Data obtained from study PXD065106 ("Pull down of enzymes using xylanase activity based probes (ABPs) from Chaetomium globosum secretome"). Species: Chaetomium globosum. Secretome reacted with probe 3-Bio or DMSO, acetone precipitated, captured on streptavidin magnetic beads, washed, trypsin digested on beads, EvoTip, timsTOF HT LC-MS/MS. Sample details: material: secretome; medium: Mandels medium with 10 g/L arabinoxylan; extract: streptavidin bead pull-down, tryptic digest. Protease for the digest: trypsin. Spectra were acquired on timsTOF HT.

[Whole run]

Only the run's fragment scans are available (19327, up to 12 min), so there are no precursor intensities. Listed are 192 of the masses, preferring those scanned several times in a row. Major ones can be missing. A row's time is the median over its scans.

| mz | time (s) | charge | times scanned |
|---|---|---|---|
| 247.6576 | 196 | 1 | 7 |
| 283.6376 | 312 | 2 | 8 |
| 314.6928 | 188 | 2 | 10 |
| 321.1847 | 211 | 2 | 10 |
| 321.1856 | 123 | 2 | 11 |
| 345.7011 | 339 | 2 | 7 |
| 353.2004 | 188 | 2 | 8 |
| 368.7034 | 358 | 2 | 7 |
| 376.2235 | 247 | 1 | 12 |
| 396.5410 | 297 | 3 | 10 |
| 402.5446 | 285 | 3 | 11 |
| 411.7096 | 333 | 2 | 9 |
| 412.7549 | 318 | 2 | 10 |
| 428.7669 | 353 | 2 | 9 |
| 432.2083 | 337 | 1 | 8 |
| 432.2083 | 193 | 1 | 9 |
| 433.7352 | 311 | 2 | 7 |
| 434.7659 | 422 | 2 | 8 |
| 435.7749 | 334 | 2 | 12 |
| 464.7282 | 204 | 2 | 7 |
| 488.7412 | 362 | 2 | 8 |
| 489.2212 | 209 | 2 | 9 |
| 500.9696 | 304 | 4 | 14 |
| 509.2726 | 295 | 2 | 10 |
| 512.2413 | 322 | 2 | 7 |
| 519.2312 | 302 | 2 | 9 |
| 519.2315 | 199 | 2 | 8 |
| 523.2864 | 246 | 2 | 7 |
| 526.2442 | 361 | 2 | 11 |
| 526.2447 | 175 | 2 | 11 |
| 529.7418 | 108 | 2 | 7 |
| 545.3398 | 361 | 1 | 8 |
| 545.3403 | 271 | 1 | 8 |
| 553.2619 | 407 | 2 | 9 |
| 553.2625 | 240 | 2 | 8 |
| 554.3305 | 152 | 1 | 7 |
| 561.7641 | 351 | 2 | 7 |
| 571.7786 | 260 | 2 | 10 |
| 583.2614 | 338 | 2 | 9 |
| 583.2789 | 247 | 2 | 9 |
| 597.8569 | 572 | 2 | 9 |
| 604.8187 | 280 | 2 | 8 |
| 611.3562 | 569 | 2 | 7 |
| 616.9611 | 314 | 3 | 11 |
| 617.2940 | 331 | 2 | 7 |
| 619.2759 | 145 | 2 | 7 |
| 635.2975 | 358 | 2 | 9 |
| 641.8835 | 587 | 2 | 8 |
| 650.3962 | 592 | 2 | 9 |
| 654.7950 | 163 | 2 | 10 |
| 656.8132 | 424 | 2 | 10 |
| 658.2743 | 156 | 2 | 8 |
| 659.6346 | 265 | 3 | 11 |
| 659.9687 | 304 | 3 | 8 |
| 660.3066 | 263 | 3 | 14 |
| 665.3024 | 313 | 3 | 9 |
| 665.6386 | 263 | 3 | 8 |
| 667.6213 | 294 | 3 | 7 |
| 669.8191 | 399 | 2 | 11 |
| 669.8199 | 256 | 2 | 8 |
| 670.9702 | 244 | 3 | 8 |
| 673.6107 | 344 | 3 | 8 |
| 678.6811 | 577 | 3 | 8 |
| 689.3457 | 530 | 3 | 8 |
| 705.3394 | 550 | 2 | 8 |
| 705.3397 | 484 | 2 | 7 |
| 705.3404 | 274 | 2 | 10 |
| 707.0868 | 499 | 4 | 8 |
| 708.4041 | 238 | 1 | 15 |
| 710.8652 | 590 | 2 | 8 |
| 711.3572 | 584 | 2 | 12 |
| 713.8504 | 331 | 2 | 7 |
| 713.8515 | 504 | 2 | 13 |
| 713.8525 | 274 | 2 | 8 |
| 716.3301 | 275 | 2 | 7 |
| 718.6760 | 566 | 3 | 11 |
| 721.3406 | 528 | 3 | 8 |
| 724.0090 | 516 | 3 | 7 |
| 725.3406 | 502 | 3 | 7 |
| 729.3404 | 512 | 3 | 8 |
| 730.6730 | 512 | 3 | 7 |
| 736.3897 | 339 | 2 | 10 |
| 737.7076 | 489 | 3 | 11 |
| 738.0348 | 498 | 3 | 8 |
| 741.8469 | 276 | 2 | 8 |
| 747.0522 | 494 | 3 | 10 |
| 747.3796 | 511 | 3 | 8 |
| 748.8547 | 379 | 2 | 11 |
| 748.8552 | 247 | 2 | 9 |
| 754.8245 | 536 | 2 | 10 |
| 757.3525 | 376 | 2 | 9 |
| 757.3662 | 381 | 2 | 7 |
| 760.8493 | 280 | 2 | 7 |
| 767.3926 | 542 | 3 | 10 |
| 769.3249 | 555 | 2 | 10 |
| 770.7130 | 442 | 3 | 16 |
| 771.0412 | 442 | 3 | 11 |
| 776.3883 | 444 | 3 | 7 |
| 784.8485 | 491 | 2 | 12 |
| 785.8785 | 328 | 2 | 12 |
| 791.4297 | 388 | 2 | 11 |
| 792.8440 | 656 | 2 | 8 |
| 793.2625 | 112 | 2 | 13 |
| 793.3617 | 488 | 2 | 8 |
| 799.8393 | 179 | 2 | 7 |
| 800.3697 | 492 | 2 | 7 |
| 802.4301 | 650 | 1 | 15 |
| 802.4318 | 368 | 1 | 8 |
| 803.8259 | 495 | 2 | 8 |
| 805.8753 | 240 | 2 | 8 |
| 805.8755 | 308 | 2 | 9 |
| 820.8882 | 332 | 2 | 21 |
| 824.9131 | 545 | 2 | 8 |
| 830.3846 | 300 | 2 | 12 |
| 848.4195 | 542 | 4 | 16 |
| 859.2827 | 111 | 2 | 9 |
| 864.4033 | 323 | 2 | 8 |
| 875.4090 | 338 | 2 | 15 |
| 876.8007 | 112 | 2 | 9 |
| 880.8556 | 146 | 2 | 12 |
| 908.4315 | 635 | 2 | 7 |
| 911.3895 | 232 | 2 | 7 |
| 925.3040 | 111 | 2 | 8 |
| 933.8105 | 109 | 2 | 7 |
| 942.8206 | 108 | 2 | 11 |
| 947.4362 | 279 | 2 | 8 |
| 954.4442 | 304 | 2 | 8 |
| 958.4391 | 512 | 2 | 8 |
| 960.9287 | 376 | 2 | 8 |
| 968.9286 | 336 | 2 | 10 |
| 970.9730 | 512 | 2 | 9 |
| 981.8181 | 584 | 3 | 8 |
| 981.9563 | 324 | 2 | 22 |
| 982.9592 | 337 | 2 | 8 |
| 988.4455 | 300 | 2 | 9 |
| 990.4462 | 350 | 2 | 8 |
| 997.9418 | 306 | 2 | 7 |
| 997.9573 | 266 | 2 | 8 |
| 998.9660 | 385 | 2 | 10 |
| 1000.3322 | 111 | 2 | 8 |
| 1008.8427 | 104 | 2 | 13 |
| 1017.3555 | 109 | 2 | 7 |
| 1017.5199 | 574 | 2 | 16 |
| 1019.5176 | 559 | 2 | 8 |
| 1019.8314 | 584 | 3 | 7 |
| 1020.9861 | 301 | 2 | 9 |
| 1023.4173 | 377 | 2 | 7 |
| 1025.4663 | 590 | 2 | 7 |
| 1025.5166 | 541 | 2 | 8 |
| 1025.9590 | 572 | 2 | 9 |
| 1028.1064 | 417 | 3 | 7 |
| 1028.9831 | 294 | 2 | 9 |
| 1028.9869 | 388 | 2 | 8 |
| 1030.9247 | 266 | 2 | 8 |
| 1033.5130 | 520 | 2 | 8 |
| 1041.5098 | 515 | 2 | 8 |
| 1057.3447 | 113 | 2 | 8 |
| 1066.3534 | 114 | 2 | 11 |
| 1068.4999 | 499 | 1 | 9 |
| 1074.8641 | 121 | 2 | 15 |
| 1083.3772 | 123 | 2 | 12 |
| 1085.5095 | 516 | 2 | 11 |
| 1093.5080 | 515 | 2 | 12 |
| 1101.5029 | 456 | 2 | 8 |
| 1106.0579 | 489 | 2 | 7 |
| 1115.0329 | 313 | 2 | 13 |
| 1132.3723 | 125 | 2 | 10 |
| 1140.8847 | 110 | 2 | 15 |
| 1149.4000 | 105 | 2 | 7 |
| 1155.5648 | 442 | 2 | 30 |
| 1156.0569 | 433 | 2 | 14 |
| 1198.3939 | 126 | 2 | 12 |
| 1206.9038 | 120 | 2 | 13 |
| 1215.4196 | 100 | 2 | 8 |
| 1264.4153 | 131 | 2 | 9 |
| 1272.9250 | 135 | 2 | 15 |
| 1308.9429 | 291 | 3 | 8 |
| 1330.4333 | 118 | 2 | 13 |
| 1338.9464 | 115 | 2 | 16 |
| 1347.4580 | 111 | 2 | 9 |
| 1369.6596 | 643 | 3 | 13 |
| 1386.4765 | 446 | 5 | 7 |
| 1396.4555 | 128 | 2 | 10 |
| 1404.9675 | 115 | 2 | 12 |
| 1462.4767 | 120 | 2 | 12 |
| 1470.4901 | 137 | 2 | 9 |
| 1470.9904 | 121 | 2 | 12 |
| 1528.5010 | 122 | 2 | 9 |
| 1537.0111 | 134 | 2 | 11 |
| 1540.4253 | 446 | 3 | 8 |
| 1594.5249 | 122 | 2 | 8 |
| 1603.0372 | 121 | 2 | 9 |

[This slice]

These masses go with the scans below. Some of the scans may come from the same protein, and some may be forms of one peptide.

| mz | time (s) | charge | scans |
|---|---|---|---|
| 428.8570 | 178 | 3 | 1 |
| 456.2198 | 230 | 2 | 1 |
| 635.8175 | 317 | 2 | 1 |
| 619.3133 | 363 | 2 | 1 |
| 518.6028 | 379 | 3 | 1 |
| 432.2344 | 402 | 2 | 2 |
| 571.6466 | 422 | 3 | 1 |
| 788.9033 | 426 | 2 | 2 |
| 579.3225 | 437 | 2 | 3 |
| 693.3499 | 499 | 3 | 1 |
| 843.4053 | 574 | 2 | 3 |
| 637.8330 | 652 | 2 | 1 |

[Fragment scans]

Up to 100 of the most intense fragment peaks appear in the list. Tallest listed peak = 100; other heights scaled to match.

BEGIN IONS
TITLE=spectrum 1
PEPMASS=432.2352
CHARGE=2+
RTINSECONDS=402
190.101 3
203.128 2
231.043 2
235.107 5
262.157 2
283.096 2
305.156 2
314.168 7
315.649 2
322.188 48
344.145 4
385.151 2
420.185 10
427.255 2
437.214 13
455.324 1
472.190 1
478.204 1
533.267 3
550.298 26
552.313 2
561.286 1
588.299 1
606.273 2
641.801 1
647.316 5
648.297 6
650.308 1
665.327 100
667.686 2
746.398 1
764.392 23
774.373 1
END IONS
Possible sequences: {"VVDIDFR": 0.99}
Source protein: GH16 domain-containing protein (CHGG_09093, Q2GSG1)
Fragment matches:
m/z 665.33: y5
m/z 322.19: y2
m/z 550.30: y4
m/z 764.39: y6
m/z 437.21: y3
m/z 420.19: y3-17
m/z 314.17: b3
m/z 648.30: y5-17
m/z 647.32: y5-18
m/z 344.15: internal-DID
m/z 533.27: y4-17
m/z 427.26: b4

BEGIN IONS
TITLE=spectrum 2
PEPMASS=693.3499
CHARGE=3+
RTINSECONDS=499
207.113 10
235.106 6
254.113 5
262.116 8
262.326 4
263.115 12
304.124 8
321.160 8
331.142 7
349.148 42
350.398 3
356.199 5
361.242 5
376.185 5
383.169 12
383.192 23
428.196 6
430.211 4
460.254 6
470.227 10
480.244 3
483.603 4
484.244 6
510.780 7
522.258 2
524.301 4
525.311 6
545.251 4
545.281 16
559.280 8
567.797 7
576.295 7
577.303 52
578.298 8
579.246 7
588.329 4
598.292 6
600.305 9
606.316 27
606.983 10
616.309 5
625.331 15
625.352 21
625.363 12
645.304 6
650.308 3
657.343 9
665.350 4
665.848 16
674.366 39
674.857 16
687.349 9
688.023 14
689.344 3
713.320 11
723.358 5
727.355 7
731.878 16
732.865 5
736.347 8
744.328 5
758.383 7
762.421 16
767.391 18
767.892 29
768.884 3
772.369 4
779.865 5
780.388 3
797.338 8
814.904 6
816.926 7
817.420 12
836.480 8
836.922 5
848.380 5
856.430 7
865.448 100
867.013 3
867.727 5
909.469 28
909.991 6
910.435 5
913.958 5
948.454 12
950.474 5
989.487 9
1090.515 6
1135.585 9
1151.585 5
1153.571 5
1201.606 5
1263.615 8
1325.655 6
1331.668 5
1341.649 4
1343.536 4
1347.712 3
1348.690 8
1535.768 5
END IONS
Possible sequences: {"GGFSPVADPVNQFHTYTIK": 0.99}
Source protein: GH16 domain-containing protein (CHGG_09093, Q2GSG1)
Fragment matches:
m/z 865.45: y15(2+)
m/z 349.15: b4
m/z 674.37: y11(2+)
m/z 767.89: y13(2+) iso1
m/z 909.47: y7
m/z 606.32: y16(3+)
m/z 383.19: internal-PVAD
m/z 625.35: y5
m/z 767.39: y13(2+)
m/z 545.28: b6
m/z 762.42: y6
m/z 731.88: y12(2+)
m/z 665.85: y11-17(2+)
m/z 713.32: b8-18
m/z 207.11: internal-FS-28
m/z 687.35: prec-18(3+)
m/z 262.12: b3
m/z 816.93: y14(2+)
m/z 727.36: b14(2+)
m/z 856.43: y15-18(2+)
m/z 576.30: y9(2+)
m/z 758.38: y13-18(2+)
m/z 331.14: b4-18
m/z 428.20: b5-18
m/z 235.11: internal-FS
m/z 598.29: b7-18
m/z 723.36: y12-17(2+)
m/z 361.24: y3
m/z 616.31: b7
m/z 1151.59: y9
m/z 524.30: y4
m/z 665.35: y11-18(2+)
m/z 480.24: internal-PVADP
m/z 1347.71: y11

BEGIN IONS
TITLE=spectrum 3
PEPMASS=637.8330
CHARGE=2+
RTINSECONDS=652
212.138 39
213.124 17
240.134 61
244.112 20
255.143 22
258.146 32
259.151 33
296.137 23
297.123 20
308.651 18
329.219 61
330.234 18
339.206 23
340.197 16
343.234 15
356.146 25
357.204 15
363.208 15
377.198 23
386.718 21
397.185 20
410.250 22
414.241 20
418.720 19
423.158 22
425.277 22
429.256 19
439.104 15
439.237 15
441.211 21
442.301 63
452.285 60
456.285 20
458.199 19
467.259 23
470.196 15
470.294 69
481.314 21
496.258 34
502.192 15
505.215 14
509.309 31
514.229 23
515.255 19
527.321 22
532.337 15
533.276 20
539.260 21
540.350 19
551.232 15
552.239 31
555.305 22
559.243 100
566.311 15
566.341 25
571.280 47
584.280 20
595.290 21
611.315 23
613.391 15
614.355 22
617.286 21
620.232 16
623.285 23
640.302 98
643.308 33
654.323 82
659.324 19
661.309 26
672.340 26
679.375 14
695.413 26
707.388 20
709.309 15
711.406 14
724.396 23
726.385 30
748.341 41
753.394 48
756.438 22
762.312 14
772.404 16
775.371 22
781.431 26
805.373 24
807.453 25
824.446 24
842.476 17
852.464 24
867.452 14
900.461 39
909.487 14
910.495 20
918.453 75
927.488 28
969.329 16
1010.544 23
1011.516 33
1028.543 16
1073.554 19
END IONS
Possible sequences: {"GTVVLGSQGGATVE": 0.99}
Source protein: Protein ecm33 (CHGG_06993, Q2GYG1)
Fragment matches:
m/z 918.45: y10
m/z 470.29: b5
m/z 442.30: a5
m/z 240.13: b3-18
m/z 452.29: b5-18
m/z 748.34: y8
m/z 643.31: y7-18
m/z 1011.52: b12-17
m/z 258.15: b3
m/z 509.31: b6-18
m/z 927.49: b11
m/z 781.43: b9-18
m/z 661.31: y7
m/z 805.37: y9
m/z 339.21: b4-18
m/z 1010.54: b12-18
m/z 724.40: b8-18
m/z 614.36: b7
m/z 527.32: b6
m/z 515.26: y6-18
m/z 1028.54: b12
m/z 909.49: b11-18

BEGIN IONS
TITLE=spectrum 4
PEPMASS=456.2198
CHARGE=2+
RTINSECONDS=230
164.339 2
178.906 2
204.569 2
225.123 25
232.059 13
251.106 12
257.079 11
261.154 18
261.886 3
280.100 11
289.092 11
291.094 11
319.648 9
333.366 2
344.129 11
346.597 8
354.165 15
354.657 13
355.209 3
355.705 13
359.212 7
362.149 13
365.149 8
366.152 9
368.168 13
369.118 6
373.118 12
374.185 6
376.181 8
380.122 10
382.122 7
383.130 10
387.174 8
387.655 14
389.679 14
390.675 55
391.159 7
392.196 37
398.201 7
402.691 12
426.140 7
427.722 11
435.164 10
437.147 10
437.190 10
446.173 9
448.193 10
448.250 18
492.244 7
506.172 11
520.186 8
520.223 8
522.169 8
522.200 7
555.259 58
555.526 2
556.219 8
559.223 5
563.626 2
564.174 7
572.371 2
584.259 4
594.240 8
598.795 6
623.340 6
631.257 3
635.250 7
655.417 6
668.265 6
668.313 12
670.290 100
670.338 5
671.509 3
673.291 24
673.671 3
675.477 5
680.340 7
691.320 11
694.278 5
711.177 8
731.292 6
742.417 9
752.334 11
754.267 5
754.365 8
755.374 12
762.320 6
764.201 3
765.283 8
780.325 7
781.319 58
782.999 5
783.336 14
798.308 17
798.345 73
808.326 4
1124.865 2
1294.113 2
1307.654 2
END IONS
Possible sequences: {"IQDYMGGK": 0.95}
Source protein: GH16 domain-containing protein (CHGG_09093, Q2GSG1)
Fragment matches:
m/z 670.29: y6
m/z 798.35: y7
m/z 781.32: y7-17
m/z 555.26: y5
m/z 392.20: y4
m/z 225.12: b2-17
m/z 261.15: y3
m/z 391.16: y7-17(2+)
m/z 374.19: y4-18

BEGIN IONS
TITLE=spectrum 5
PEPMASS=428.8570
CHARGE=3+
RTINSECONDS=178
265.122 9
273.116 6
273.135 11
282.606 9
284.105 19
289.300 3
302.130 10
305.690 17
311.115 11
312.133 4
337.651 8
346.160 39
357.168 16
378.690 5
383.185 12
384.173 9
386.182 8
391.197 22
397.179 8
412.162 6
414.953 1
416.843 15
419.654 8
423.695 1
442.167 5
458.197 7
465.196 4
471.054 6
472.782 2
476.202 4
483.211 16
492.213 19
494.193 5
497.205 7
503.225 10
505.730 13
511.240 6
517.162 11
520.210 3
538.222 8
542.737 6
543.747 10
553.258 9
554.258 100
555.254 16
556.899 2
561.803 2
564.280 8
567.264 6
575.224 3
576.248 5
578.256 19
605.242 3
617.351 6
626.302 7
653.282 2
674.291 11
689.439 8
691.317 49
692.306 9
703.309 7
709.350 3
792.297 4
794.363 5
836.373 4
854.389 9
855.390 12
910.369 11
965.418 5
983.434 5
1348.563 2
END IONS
Possible sequences: {"EATEYHYTDR": 0.99}
Source protein: GH16 domain-containing protein (CHGG_09093, Q2GSG1)
Fragment matches:
m/z 554.26: y4
m/z 691.32: y5
m/z 346.16: y5(2+)
m/z 391.20: y3
m/z 492.21: y7(2+)
m/z 578.26: y9(2+)
m/z 483.21: y7-18(2+)
m/z 674.29: y5-17
m/z 302.13: b3
m/z 854.39: y6
m/z 337.65: y5-17(2+)
m/z 273.12: y2-17
m/z 542.74: y8(2+)
m/z 983.43: y7
m/z 965.42: y7-18
m/z 836.37: y6-18
m/z 465.20: internal-ATEY

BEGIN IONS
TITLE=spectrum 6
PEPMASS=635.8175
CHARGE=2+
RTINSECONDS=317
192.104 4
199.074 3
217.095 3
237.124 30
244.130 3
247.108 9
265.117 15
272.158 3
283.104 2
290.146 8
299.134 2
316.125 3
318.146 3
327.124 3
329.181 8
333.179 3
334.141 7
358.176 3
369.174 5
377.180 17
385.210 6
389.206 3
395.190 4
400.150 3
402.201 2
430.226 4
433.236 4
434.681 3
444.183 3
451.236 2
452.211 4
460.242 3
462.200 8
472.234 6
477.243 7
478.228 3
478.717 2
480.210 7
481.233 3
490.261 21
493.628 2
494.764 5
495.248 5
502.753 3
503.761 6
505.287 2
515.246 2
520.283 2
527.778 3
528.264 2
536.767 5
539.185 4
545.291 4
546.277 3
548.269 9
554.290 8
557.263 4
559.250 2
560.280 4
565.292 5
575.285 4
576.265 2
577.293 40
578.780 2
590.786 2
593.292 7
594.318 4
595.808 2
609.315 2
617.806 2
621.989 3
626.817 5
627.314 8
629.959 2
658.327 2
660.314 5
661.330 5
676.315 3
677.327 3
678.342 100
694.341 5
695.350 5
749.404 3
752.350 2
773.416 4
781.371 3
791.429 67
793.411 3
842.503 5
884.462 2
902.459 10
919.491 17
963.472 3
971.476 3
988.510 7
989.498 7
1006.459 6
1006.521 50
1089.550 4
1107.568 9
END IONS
Possible sequences: {"YTSQLTSLSDR": 0.99}
Source protein: Protein ecm33 (CHGG_06993, Q2GYG1)
Fragment matches:
m/z 678.34: y6
m/z 791.43: y7
m/z 1006.52: y9
m/z 577.29: y5
m/z 237.12: a2
m/z 490.26: y4
m/z 377.18: y3
m/z 919.49: y8
m/z 265.12: b2
m/z 902.46: y8-17
m/z 1107.57: y10
m/z 247.11: b2-18
m/z 329.18: internal-SQL
m/z 462.20: b4-18
m/z 554.29: y10(2+)
m/z 290.15: y2
m/z 627.31: prec-17(2+)
m/z 334.14: b3-18
m/z 593.29: b5
m/z 988.51: y9-18
m/z 480.21: b4
m/z 989.50: y9-17
m/z 503.76: y9(2+)
m/z 694.34: b6
m/z 494.76: y9-18(2+)
m/z 626.82: prec-18(2+)
m/z 495.25: y9-17(2+)
m/z 575.29: b5-18
m/z 773.42: y7-18
m/z 452.21: a4
m/z 1089.55: y10-18
m/z 963.47: b9-18
m/z 389.21: internal-TSLS
m/z 460.24: y8(2+)
m/z 781.37: b7
m/z 451.24: y8-18(2+)
m/z 576.27: b5-17

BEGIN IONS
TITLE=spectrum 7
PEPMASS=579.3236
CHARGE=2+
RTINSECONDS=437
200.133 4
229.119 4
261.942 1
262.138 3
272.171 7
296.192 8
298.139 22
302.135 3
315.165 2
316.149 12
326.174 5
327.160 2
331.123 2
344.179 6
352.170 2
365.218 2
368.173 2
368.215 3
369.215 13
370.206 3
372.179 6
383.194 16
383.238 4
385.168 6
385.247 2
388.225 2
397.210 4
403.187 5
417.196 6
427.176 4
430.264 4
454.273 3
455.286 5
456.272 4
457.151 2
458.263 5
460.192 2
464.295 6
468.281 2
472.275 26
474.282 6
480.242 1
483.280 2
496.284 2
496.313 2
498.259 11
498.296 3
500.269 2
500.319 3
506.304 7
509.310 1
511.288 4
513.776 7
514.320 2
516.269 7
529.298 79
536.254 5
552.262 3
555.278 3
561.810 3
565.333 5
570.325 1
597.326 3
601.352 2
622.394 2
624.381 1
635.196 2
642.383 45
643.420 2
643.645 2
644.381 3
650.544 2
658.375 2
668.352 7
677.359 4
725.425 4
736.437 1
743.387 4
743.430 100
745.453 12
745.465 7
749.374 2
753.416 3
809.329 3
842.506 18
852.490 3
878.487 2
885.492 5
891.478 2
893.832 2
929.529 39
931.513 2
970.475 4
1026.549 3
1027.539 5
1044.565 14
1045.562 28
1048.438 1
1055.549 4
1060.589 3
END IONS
Possible sequences: {"LDSVTLGPLDK": 0.99}
Source protein: Protein ecm33 (CHGG_06993, Q2GYG1)
Fragment matches:
m/z 743.43: y7
m/z 529.30: y5
m/z 642.38: y6
m/z 929.53: y9
m/z 472.28: y4
m/z 298.14: b3-18
m/z 842.51: y8
m/z 383.19: internal-GPLD
m/z 1044.57: y10
m/z 369.22: internal-TLGP
m/z 316.15: b3
m/z 498.26: b5-18
m/z 513.78: y10-18(2+)
m/z 668.35: b7-18
m/z 516.27: b5
m/z 326.17: internal-PLD
m/z 1027.54: y10-17
m/z 229.12: b2
m/z 397.21: b4-18
m/z 725.43: y7-18
m/z 456.27: y9-18(2+)
m/z 511.29: y5-18
m/z 1026.55: y10-18
m/z 454.27: y4-18
m/z 262.14: y2
m/z 302.14: internal-DSV
m/z 878.49: b9-18
m/z 570.33: prec-18(2+)
m/z 624.38: y6-18

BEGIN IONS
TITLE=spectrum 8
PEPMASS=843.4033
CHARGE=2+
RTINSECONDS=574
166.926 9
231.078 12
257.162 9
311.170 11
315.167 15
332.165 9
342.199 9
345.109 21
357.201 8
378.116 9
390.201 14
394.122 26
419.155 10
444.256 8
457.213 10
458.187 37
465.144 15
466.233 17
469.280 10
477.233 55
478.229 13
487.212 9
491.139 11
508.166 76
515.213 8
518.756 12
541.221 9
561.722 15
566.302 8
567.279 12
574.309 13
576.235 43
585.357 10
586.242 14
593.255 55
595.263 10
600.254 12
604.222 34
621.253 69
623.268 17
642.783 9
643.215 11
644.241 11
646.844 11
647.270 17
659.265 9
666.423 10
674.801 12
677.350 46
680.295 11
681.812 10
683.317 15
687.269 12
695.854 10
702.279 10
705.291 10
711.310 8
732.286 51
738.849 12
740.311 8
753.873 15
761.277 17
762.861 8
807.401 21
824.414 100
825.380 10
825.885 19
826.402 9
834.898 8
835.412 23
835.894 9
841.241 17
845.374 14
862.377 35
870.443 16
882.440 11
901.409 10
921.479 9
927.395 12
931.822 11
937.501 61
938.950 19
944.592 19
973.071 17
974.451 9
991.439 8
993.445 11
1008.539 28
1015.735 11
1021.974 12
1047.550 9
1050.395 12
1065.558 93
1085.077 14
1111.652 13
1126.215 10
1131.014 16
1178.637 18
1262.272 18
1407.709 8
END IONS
Possible sequences: {"YDDNLGAIFSISNEK": 0.99}
Source protein: GH16 domain-containing protein (CHGG_09093, Q2GSG1)
Fragment matches:
m/z 824.41: y7
m/z 1065.56: y10
m/z 508.17: b4
m/z 621.25: b5
m/z 937.50: y8
m/z 477.23: y4
m/z 593.26: a5
m/z 732.29: b7-17
m/z 677.35: y6
m/z 458.19: internal-DDNL
m/z 862.38: b8
m/z 604.22: b5-17
m/z 1008.54: y9
m/z 394.12: b3
m/z 807.40: y7-17
m/z 1178.64: y11
m/z 315.17: internal-ISN
m/z 390.20: y3
m/z 845.37: b8-17
m/z 646.84: y12(2+)
m/z 491.14: b4-17
m/z 695.85: y13-17(2+)
m/z 1047.55: y10-18
m/z 991.44: b9-18
m/z 1407.71: y13
m/z 834.90: prec-17(2+)

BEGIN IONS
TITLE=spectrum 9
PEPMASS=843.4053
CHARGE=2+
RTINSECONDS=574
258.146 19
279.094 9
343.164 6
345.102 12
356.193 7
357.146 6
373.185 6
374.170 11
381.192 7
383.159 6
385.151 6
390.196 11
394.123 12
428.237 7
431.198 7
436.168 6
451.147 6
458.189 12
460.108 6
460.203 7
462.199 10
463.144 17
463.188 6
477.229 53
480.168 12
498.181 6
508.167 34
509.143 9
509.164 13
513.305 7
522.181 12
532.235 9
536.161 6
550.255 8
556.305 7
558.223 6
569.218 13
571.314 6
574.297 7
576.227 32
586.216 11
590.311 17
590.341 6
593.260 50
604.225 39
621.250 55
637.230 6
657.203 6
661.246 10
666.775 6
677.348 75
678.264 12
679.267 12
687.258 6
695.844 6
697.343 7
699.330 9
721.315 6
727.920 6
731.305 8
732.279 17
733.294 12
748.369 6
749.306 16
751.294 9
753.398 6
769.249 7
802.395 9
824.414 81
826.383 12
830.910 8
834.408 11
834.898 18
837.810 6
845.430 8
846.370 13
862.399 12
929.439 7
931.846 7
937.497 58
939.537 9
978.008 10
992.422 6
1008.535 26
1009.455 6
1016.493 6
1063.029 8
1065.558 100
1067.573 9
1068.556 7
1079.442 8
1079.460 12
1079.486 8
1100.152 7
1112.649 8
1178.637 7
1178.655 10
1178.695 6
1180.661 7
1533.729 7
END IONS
Same precursor as scan 8 and at about the same time. Shared peaks include scan 8's y3, y4, y6, y7, y8, y9, y10 and y11.
Possible sequences: {"YDDNLGAIFSISNEK": 0.99}
Source protein: GH16 domain-containing protein (CHGG_09093, Q2GSG1)
Fragment matches:
m/z 1065.56: y10
m/z 824.41: y7
m/z 677.35: y6
m/z 937.50: y8
m/z 621.25: b5
m/z 477.23: y4
m/z 593.26: a5
m/z 604.23: b5-17
m/z 508.17: b4
m/z 1008.54: y9
m/z 258.15: y2-18
m/z 834.90: prec-17(2+)
m/z 732.28: b7-17
m/z 590.31: y5
m/z 749.31: b7
m/z 458.19: internal-DDNL
m/z 678.26: b6
m/z 480.17: a4
m/z 862.40: b8
m/z 345.10: internal-DDN
m/z 394.12: b3
m/z 1079.46: b10-17
m/z 390.20: y3
m/z 834.41: prec-18(2+)
m/z 661.25: b6-17
m/z 279.09: b2
m/z 731.31: b7-18
m/z 460.20: y4-17
m/z 1178.64: y11
m/z 356.19: internal-NLGA
m/z 1009.46: b9
m/z 695.84: y13-17(2+)
m/z 992.42: b9-17
m/z 721.32: a7

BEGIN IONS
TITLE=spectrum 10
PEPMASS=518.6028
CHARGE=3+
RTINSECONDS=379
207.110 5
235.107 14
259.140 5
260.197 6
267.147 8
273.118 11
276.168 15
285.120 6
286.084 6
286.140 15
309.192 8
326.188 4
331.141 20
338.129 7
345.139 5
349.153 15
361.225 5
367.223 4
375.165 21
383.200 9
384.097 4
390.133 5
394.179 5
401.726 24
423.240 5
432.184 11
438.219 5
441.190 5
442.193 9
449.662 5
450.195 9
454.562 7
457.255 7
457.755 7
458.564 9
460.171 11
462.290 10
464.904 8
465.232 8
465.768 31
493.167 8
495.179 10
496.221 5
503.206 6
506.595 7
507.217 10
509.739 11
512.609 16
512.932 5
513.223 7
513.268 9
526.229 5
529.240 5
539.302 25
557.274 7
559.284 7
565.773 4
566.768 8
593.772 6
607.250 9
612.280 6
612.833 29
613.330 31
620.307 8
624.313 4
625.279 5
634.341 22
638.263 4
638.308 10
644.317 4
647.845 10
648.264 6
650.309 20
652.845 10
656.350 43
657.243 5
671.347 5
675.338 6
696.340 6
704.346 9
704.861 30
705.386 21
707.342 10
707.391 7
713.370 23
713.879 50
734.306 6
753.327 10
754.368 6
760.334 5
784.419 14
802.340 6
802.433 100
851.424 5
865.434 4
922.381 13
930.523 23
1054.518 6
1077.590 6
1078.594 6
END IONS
Possible sequences: {"GANSFFKPADGTTLK": 0.99}
Source protein: GH16 domain-containing protein (CHGG_09093, Q2GSG1)
Fragment matches:
m/z 802.43: y8
m/z 656.35: y12(2+)
m/z 465.77: y9(2+)
m/z 613.33: y11(2+) iso1
m/z 704.86: y13-17(2+)
m/z 612.83: y11(2+)
m/z 539.30: y10(2+)
m/z 401.73: y8(2+)
m/z 713.37: y13(2+)
m/z 930.52: y9
m/z 634.34: y6
m/z 705.39: y7
m/z 331.14: internal-NSF-18
m/z 512.61: prec-18(3+)
m/z 349.15: internal-NSF
m/z 784.42: y8-18
m/z 235.11: internal-SF
m/z 273.12: internal-ANS
m/z 509.74: b10-17(2+)
m/z 647.85: y12-17(2+)
m/z 462.29: y4
m/z 442.19: internal-PADGT
m/z 704.35: b14(2+)
m/z 607.25: b6-17
m/z 457.26: y9-17(2+)
m/z 457.76: y9-17(2+) iso1
m/z 1078.59: y10 iso1
m/z 1077.59: y10
m/z 260.20: y2
m/z 345.14: internal-ADGT
m/z 496.22: internal-NSFF
m/z 423.24: internal-FFK
m/z 512.93: prec-17(3+)

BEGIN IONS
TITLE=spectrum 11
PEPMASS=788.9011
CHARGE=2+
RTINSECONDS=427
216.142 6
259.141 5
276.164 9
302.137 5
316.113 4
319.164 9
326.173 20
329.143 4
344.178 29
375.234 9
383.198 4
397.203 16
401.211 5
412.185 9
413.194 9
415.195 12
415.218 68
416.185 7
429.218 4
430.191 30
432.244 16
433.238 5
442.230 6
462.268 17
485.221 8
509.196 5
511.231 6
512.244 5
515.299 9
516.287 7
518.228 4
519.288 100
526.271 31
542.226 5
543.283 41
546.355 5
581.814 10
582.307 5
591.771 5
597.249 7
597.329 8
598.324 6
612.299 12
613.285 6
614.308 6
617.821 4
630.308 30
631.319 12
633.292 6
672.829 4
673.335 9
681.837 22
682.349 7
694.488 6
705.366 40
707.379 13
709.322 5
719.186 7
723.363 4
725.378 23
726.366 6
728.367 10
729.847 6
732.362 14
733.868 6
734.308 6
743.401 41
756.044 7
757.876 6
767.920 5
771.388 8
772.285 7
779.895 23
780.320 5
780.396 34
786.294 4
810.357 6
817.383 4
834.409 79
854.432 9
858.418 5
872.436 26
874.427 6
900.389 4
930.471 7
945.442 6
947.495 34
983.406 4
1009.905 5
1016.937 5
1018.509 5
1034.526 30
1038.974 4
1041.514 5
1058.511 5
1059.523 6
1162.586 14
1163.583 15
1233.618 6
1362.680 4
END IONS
Possible sequences: {"LTEAQSIEWGSVTR": 0.99}
Source protein: Protein ecm33 (CHGG_06993, Q2GYG1)
Fragment matches:
m/z 519.29: y5
m/z 834.41: y7
m/z 415.22: b4
m/z 743.40: b7
m/z 543.28: b5
m/z 705.37: y6
m/z 780.40: prec-17(2+)
m/z 947.50: y8
m/z 630.31: b6
m/z 1034.53: y9
m/z 430.19: internal-TEAQ
m/z 344.18: b3
m/z 872.44: b8
m/z 779.90: prec-18(2+)
m/z 725.38: b7-18
m/z 681.84: y12(2+)
m/z 326.17: b3-18
m/z 462.27: y4
m/z 397.20: b4-18
m/z 1163.58: y10 iso1
m/z 1162.59: y10
m/z 732.36: y13(2+)
m/z 612.30: b6-18
m/z 276.16: y2
m/z 375.23: y3
m/z 854.43: b8-18
m/z 930.47: y8-17
m/z 613.29: b6-17
m/z 1059.52: b9 iso1
m/z 726.37: b7-17
m/z 1233.62: y11
m/z 259.14: y2-17
m/z 302.14: internal-TEA
m/z 1058.51: b9
m/z 1362.68: y12
m/z 723.36: y13-18(2+)
m/z 329.14: internal-EAQ
m/z 817.38: y7-17
m/z 672.83: y12-18(2+)

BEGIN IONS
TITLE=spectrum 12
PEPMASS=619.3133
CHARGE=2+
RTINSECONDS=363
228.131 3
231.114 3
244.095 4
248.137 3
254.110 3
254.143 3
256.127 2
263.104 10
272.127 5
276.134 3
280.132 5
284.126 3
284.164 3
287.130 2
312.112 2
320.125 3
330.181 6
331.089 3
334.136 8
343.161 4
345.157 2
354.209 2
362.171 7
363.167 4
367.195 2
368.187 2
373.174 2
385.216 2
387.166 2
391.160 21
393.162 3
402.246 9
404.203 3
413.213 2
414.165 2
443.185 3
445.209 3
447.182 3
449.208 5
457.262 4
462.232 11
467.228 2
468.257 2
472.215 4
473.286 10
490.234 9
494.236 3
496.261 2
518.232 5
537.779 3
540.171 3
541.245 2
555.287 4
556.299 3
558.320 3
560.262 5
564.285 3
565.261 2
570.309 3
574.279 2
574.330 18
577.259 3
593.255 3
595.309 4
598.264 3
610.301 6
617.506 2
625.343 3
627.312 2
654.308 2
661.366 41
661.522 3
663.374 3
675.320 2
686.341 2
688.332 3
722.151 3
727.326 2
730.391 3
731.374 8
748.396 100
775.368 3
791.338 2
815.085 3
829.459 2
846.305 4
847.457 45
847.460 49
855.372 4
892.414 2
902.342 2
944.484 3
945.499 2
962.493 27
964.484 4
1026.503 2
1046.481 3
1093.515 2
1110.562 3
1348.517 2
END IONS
Possible sequences: {"GAFDVSSTANIR": 0.99}
Source protein: Protein ecm33 (CHGG_06993, Q2GYG1)
Fragment matches:
m/z 748.40: y7
m/z 847.46: y8
m/z 661.37: y6
m/z 962.49: y9
m/z 391.16: b4
m/z 574.33: y5
m/z 462.23: a5
m/z 473.29: y4
m/z 263.10: internal-FD
m/z 402.25: y3
m/z 490.23: b5
m/z 731.37: y7-17
m/z 362.17: internal-FDV
m/z 610.30: prec-18(2+)
m/z 363.17: a4
m/z 472.22: b5-18
m/z 555.29: y10(2+)
m/z 944.48: y9-18
m/z 577.26: b6
m/z 1046.48: b11-17
m/z 276.13: b3
m/z 248.14: a3
m/z 730.39: y7-18
m/z 385.22: y3-17
m/z 829.46: y8-18

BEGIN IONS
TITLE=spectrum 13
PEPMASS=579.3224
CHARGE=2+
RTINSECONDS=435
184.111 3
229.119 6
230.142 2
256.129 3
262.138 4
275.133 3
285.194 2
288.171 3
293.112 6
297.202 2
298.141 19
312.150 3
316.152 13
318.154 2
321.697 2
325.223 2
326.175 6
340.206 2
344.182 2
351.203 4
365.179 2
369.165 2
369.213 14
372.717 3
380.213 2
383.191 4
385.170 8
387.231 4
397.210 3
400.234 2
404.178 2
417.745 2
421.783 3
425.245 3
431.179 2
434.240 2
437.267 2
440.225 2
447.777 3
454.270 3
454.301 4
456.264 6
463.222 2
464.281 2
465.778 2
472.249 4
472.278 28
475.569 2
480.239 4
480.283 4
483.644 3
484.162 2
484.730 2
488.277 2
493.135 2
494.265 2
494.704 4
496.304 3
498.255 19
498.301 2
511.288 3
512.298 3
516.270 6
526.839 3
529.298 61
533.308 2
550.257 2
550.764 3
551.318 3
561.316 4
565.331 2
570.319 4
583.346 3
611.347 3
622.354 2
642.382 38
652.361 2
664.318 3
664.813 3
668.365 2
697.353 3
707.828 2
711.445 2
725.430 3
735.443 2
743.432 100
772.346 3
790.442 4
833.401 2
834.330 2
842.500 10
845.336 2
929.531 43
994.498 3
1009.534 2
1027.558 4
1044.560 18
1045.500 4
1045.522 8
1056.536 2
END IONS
The same precursor as scan 7 and at about the same time. Recurring here: scan 7's y2, y4, y5, y6, y7, y8, y9 and y10.
Possible sequences: {"LDSVTLGPLDK": 0.99}
Source protein: Protein ecm33 (CHGG_06993, Q2GYG1)
Fragment matches:
m/z 743.43: y7
m/z 529.30: y5
m/z 929.53: y9
m/z 642.38: y6
m/z 472.28: y4
m/z 298.14: b3-18
m/z 498.26: b5-18
m/z 1044.56: y10
m/z 369.21: internal-TLGP
m/z 316.15: b3
m/z 842.50: y8
m/z 456.26: y9-18(2+)
m/z 516.27: b5
m/z 229.12: b2
m/z 383.19: internal-GPLD
m/z 570.32: prec-18(2+)
m/z 262.14: y2
m/z 511.29: y5-18
m/z 611.35: b6-18
m/z 397.21: b4-18
m/z 725.43: y7-18
m/z 454.27: y4-18
m/z 668.37: b7-18
m/z 321.70: y6(2+)

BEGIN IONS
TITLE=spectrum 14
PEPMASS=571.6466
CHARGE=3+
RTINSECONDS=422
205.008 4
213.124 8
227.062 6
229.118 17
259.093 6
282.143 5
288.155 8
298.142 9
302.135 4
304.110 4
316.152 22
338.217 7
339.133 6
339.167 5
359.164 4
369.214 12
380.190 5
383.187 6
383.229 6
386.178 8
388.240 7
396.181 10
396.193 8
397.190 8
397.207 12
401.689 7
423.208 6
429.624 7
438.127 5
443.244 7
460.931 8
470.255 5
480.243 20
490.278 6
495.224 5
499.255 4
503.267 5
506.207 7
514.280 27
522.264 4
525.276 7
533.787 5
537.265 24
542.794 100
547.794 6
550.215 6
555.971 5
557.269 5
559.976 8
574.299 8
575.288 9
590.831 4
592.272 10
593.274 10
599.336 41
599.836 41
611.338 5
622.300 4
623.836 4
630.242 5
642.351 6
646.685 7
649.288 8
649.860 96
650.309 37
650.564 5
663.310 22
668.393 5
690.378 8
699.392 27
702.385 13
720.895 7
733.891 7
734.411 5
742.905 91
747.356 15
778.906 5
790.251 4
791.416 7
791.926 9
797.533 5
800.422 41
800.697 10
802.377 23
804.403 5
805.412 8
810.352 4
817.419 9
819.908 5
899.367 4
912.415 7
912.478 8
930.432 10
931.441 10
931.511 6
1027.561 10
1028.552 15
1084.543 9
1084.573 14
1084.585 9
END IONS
Relative to scan 7, the neutral mass is about 555.29 Da heavier. Shared peaks include scan 7's b2 and b3. Shifted by that mass: scan 7's y2 to 817.42 (y7 here), y4 to 1027.56 (y9 here), y5 to 1084.57 (y10 here).
Possible sequences: {"LDSVTLGPLDKADNVR": 0.99}
Source protein: Protein ecm33 (CHGG_06993, Q2GYG1)
Fragment matches:
m/z 542.79: y10(2+)
m/z 649.86: y12(2+)
m/z 742.91: y14(2+)
m/z 599.84: y11(2+) iso1
m/z 800.42: y15(2+)
m/z 599.34: y11(2+)
m/z 514.28: y9(2+)
m/z 699.39: y13(2+)
m/z 316.15: b3
m/z 229.12: b2
m/z 1084.57: y10
m/z 702.39: y6
m/z 369.21: internal-TLGP
m/z 397.21: b4-18
m/z 1027.56: y9
m/z 817.42: y7
m/z 298.14: b3-18
m/z 574.30: y5
m/z 288.16: a3
m/z 912.48: y8-18
m/z 690.38: y13-18(2+)
m/z 791.42: y15-18(2+)
m/z 733.89: y14-18(2+)
m/z 503.27: y4
m/z 557.27: y5-17
m/z 611.34: b6-18
m/z 533.79: y10-18(2+)
m/z 590.83: y11-17(2+)
m/z 302.14: internal-DSV

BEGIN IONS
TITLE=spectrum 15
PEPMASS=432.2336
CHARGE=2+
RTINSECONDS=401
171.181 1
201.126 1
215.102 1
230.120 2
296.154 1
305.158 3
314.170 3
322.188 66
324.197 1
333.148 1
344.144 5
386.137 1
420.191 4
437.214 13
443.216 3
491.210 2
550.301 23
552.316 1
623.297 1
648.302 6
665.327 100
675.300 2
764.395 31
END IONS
The same precursor as scan 1 and at about the same time. Shared peaks include scan 1's b3, y2, y3, y4, y5 and y6.
Possible sequences: {"VVDIDFR": 0.99}
Source protein: GH16 domain-containing protein (CHGG_09093, Q2GSG1)
Fragment matches:
m/z 665.33: y5
m/z 322.19: y2
m/z 764.40: y6
m/z 550.30: y4
m/z 437.21: y3
m/z 648.30: y5-17
m/z 344.14: internal-DID
m/z 420.19: y3-17
m/z 443.22: internal-VDID
m/z 305.16: y2-17
m/z 314.17: b3
m/z 215.10: internal-VD

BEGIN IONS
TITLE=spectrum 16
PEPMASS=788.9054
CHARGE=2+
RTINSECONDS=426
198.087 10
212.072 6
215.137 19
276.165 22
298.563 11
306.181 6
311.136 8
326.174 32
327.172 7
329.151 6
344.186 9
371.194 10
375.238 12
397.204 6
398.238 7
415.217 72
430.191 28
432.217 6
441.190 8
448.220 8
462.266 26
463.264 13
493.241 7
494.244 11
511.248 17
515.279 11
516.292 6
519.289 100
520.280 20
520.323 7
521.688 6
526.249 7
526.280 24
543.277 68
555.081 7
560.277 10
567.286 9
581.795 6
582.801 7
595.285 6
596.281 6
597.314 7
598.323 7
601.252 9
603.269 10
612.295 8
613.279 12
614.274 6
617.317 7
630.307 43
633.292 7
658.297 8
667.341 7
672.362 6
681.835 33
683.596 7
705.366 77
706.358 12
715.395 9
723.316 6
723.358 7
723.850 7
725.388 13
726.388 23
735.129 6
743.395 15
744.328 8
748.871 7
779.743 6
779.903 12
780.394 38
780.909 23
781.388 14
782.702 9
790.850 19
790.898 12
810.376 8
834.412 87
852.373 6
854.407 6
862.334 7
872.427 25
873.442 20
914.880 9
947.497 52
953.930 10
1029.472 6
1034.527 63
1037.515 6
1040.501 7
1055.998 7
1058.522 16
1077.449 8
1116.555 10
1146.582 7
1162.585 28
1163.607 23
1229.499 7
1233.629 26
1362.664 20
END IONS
Same precursor as scan 11 and at about the same time. Shared peaks include scan 11's y6, y7, y8, y9, y10, y11, y12 and y12(2+).
Possible sequences: {"LTEAQSIEWGSVTR": 0.99}
Source protein: Protein ecm33 (CHGG_06993, Q2GYG1)
Fragment matches:
m/z 519.29: y5
m/z 834.41: y7
m/z 705.37: y6
m/z 415.22: b4
m/z 543.28: b5
m/z 1034.53: y9
m/z 947.50: y8
m/z 630.31: b6
m/z 780.39: prec-17(2+)
m/z 681.84: y12(2+)
m/z 326.17: b3-18
m/z 1162.59: y10
m/z 430.19: internal-TEAQ
m/z 1233.63: y11
m/z 462.27: y4
m/z 872.43: b8
m/z 276.17: y2
m/z 1362.66: y12
m/z 215.14: b2
m/z 1058.52: b9
m/z 743.40: b7
m/z 725.39: b7-18
m/z 613.28: b6-17
m/z 375.24: y3
m/z 779.90: prec-18(2+)
m/z 515.28: a5
m/z 344.19: b3
m/z 715.40: a7
m/z 612.30: b6-18
m/z 617.32: y11(2+)
m/z 526.25: b5-17
m/z 723.85: y13-17(2+)
m/z 1040.50: b9-18
m/z 723.36: y13-18(2+)
m/z 397.20: b4-18
m/z 581.80: y10(2+)

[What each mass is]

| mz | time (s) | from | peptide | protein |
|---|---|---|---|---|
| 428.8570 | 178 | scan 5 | EATEYHYTDR | GH16 domain-containing protein (Q2GSG1) |
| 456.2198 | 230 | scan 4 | IQDYMGGK | GH16 domain-containing protein (Q2GSG1) |
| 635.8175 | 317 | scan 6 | YTSQLTSLSDR | Protein ecm33 (Q2GYG1) |
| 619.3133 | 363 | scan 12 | GAFDVSSTANIR | Protein ecm33 (Q2GYG1) |
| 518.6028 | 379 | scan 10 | GANSFFKPADGTTLK | GH16 domain-containing protein (Q2GSG1) |
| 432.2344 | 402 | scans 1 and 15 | VVDIDFR | GH16 domain-containing protein (Q2GSG1) |
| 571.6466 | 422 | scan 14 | LDSVTLGPLDKADNVR | Protein ecm33 (Q2GYG1) |
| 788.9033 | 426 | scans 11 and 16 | LTEAQSIEWGSVTR | Protein ecm33 (Q2GYG1) |
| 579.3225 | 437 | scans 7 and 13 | LDSVTLGPLDK | Protein ecm33 (Q2GYG1) |
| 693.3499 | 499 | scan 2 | GGFSPVADPVNQFHTYTIK | GH16 domain-containing protein (Q2GSG1) |
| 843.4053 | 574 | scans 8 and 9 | YDDNLGAIFSISNEK | GH16 domain-containing protein (Q2GSG1) |
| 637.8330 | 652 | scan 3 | GTVVLGSQGGATVE | Protein ecm33 (Q2GYG1) |

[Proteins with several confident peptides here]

- Scans 1, 2, 4, 5, 8, 9, 10 and 15: 6 peptides of GH16 domain-containing protein (CHGG_09093, Q2GSG1). These scans cover residues 42-48, 50-79, 149-167, 207-214 and 218-227 of its 337 residues.
- Scans 3, 6, 7, 11, 12, 13, 14 and 16: 6 peptides of Protein ecm33 (CHGG_06993, Q2GYG1). These scans cover residues 47-60, 110-139, 170-180 and 312-323 of its 403 residues.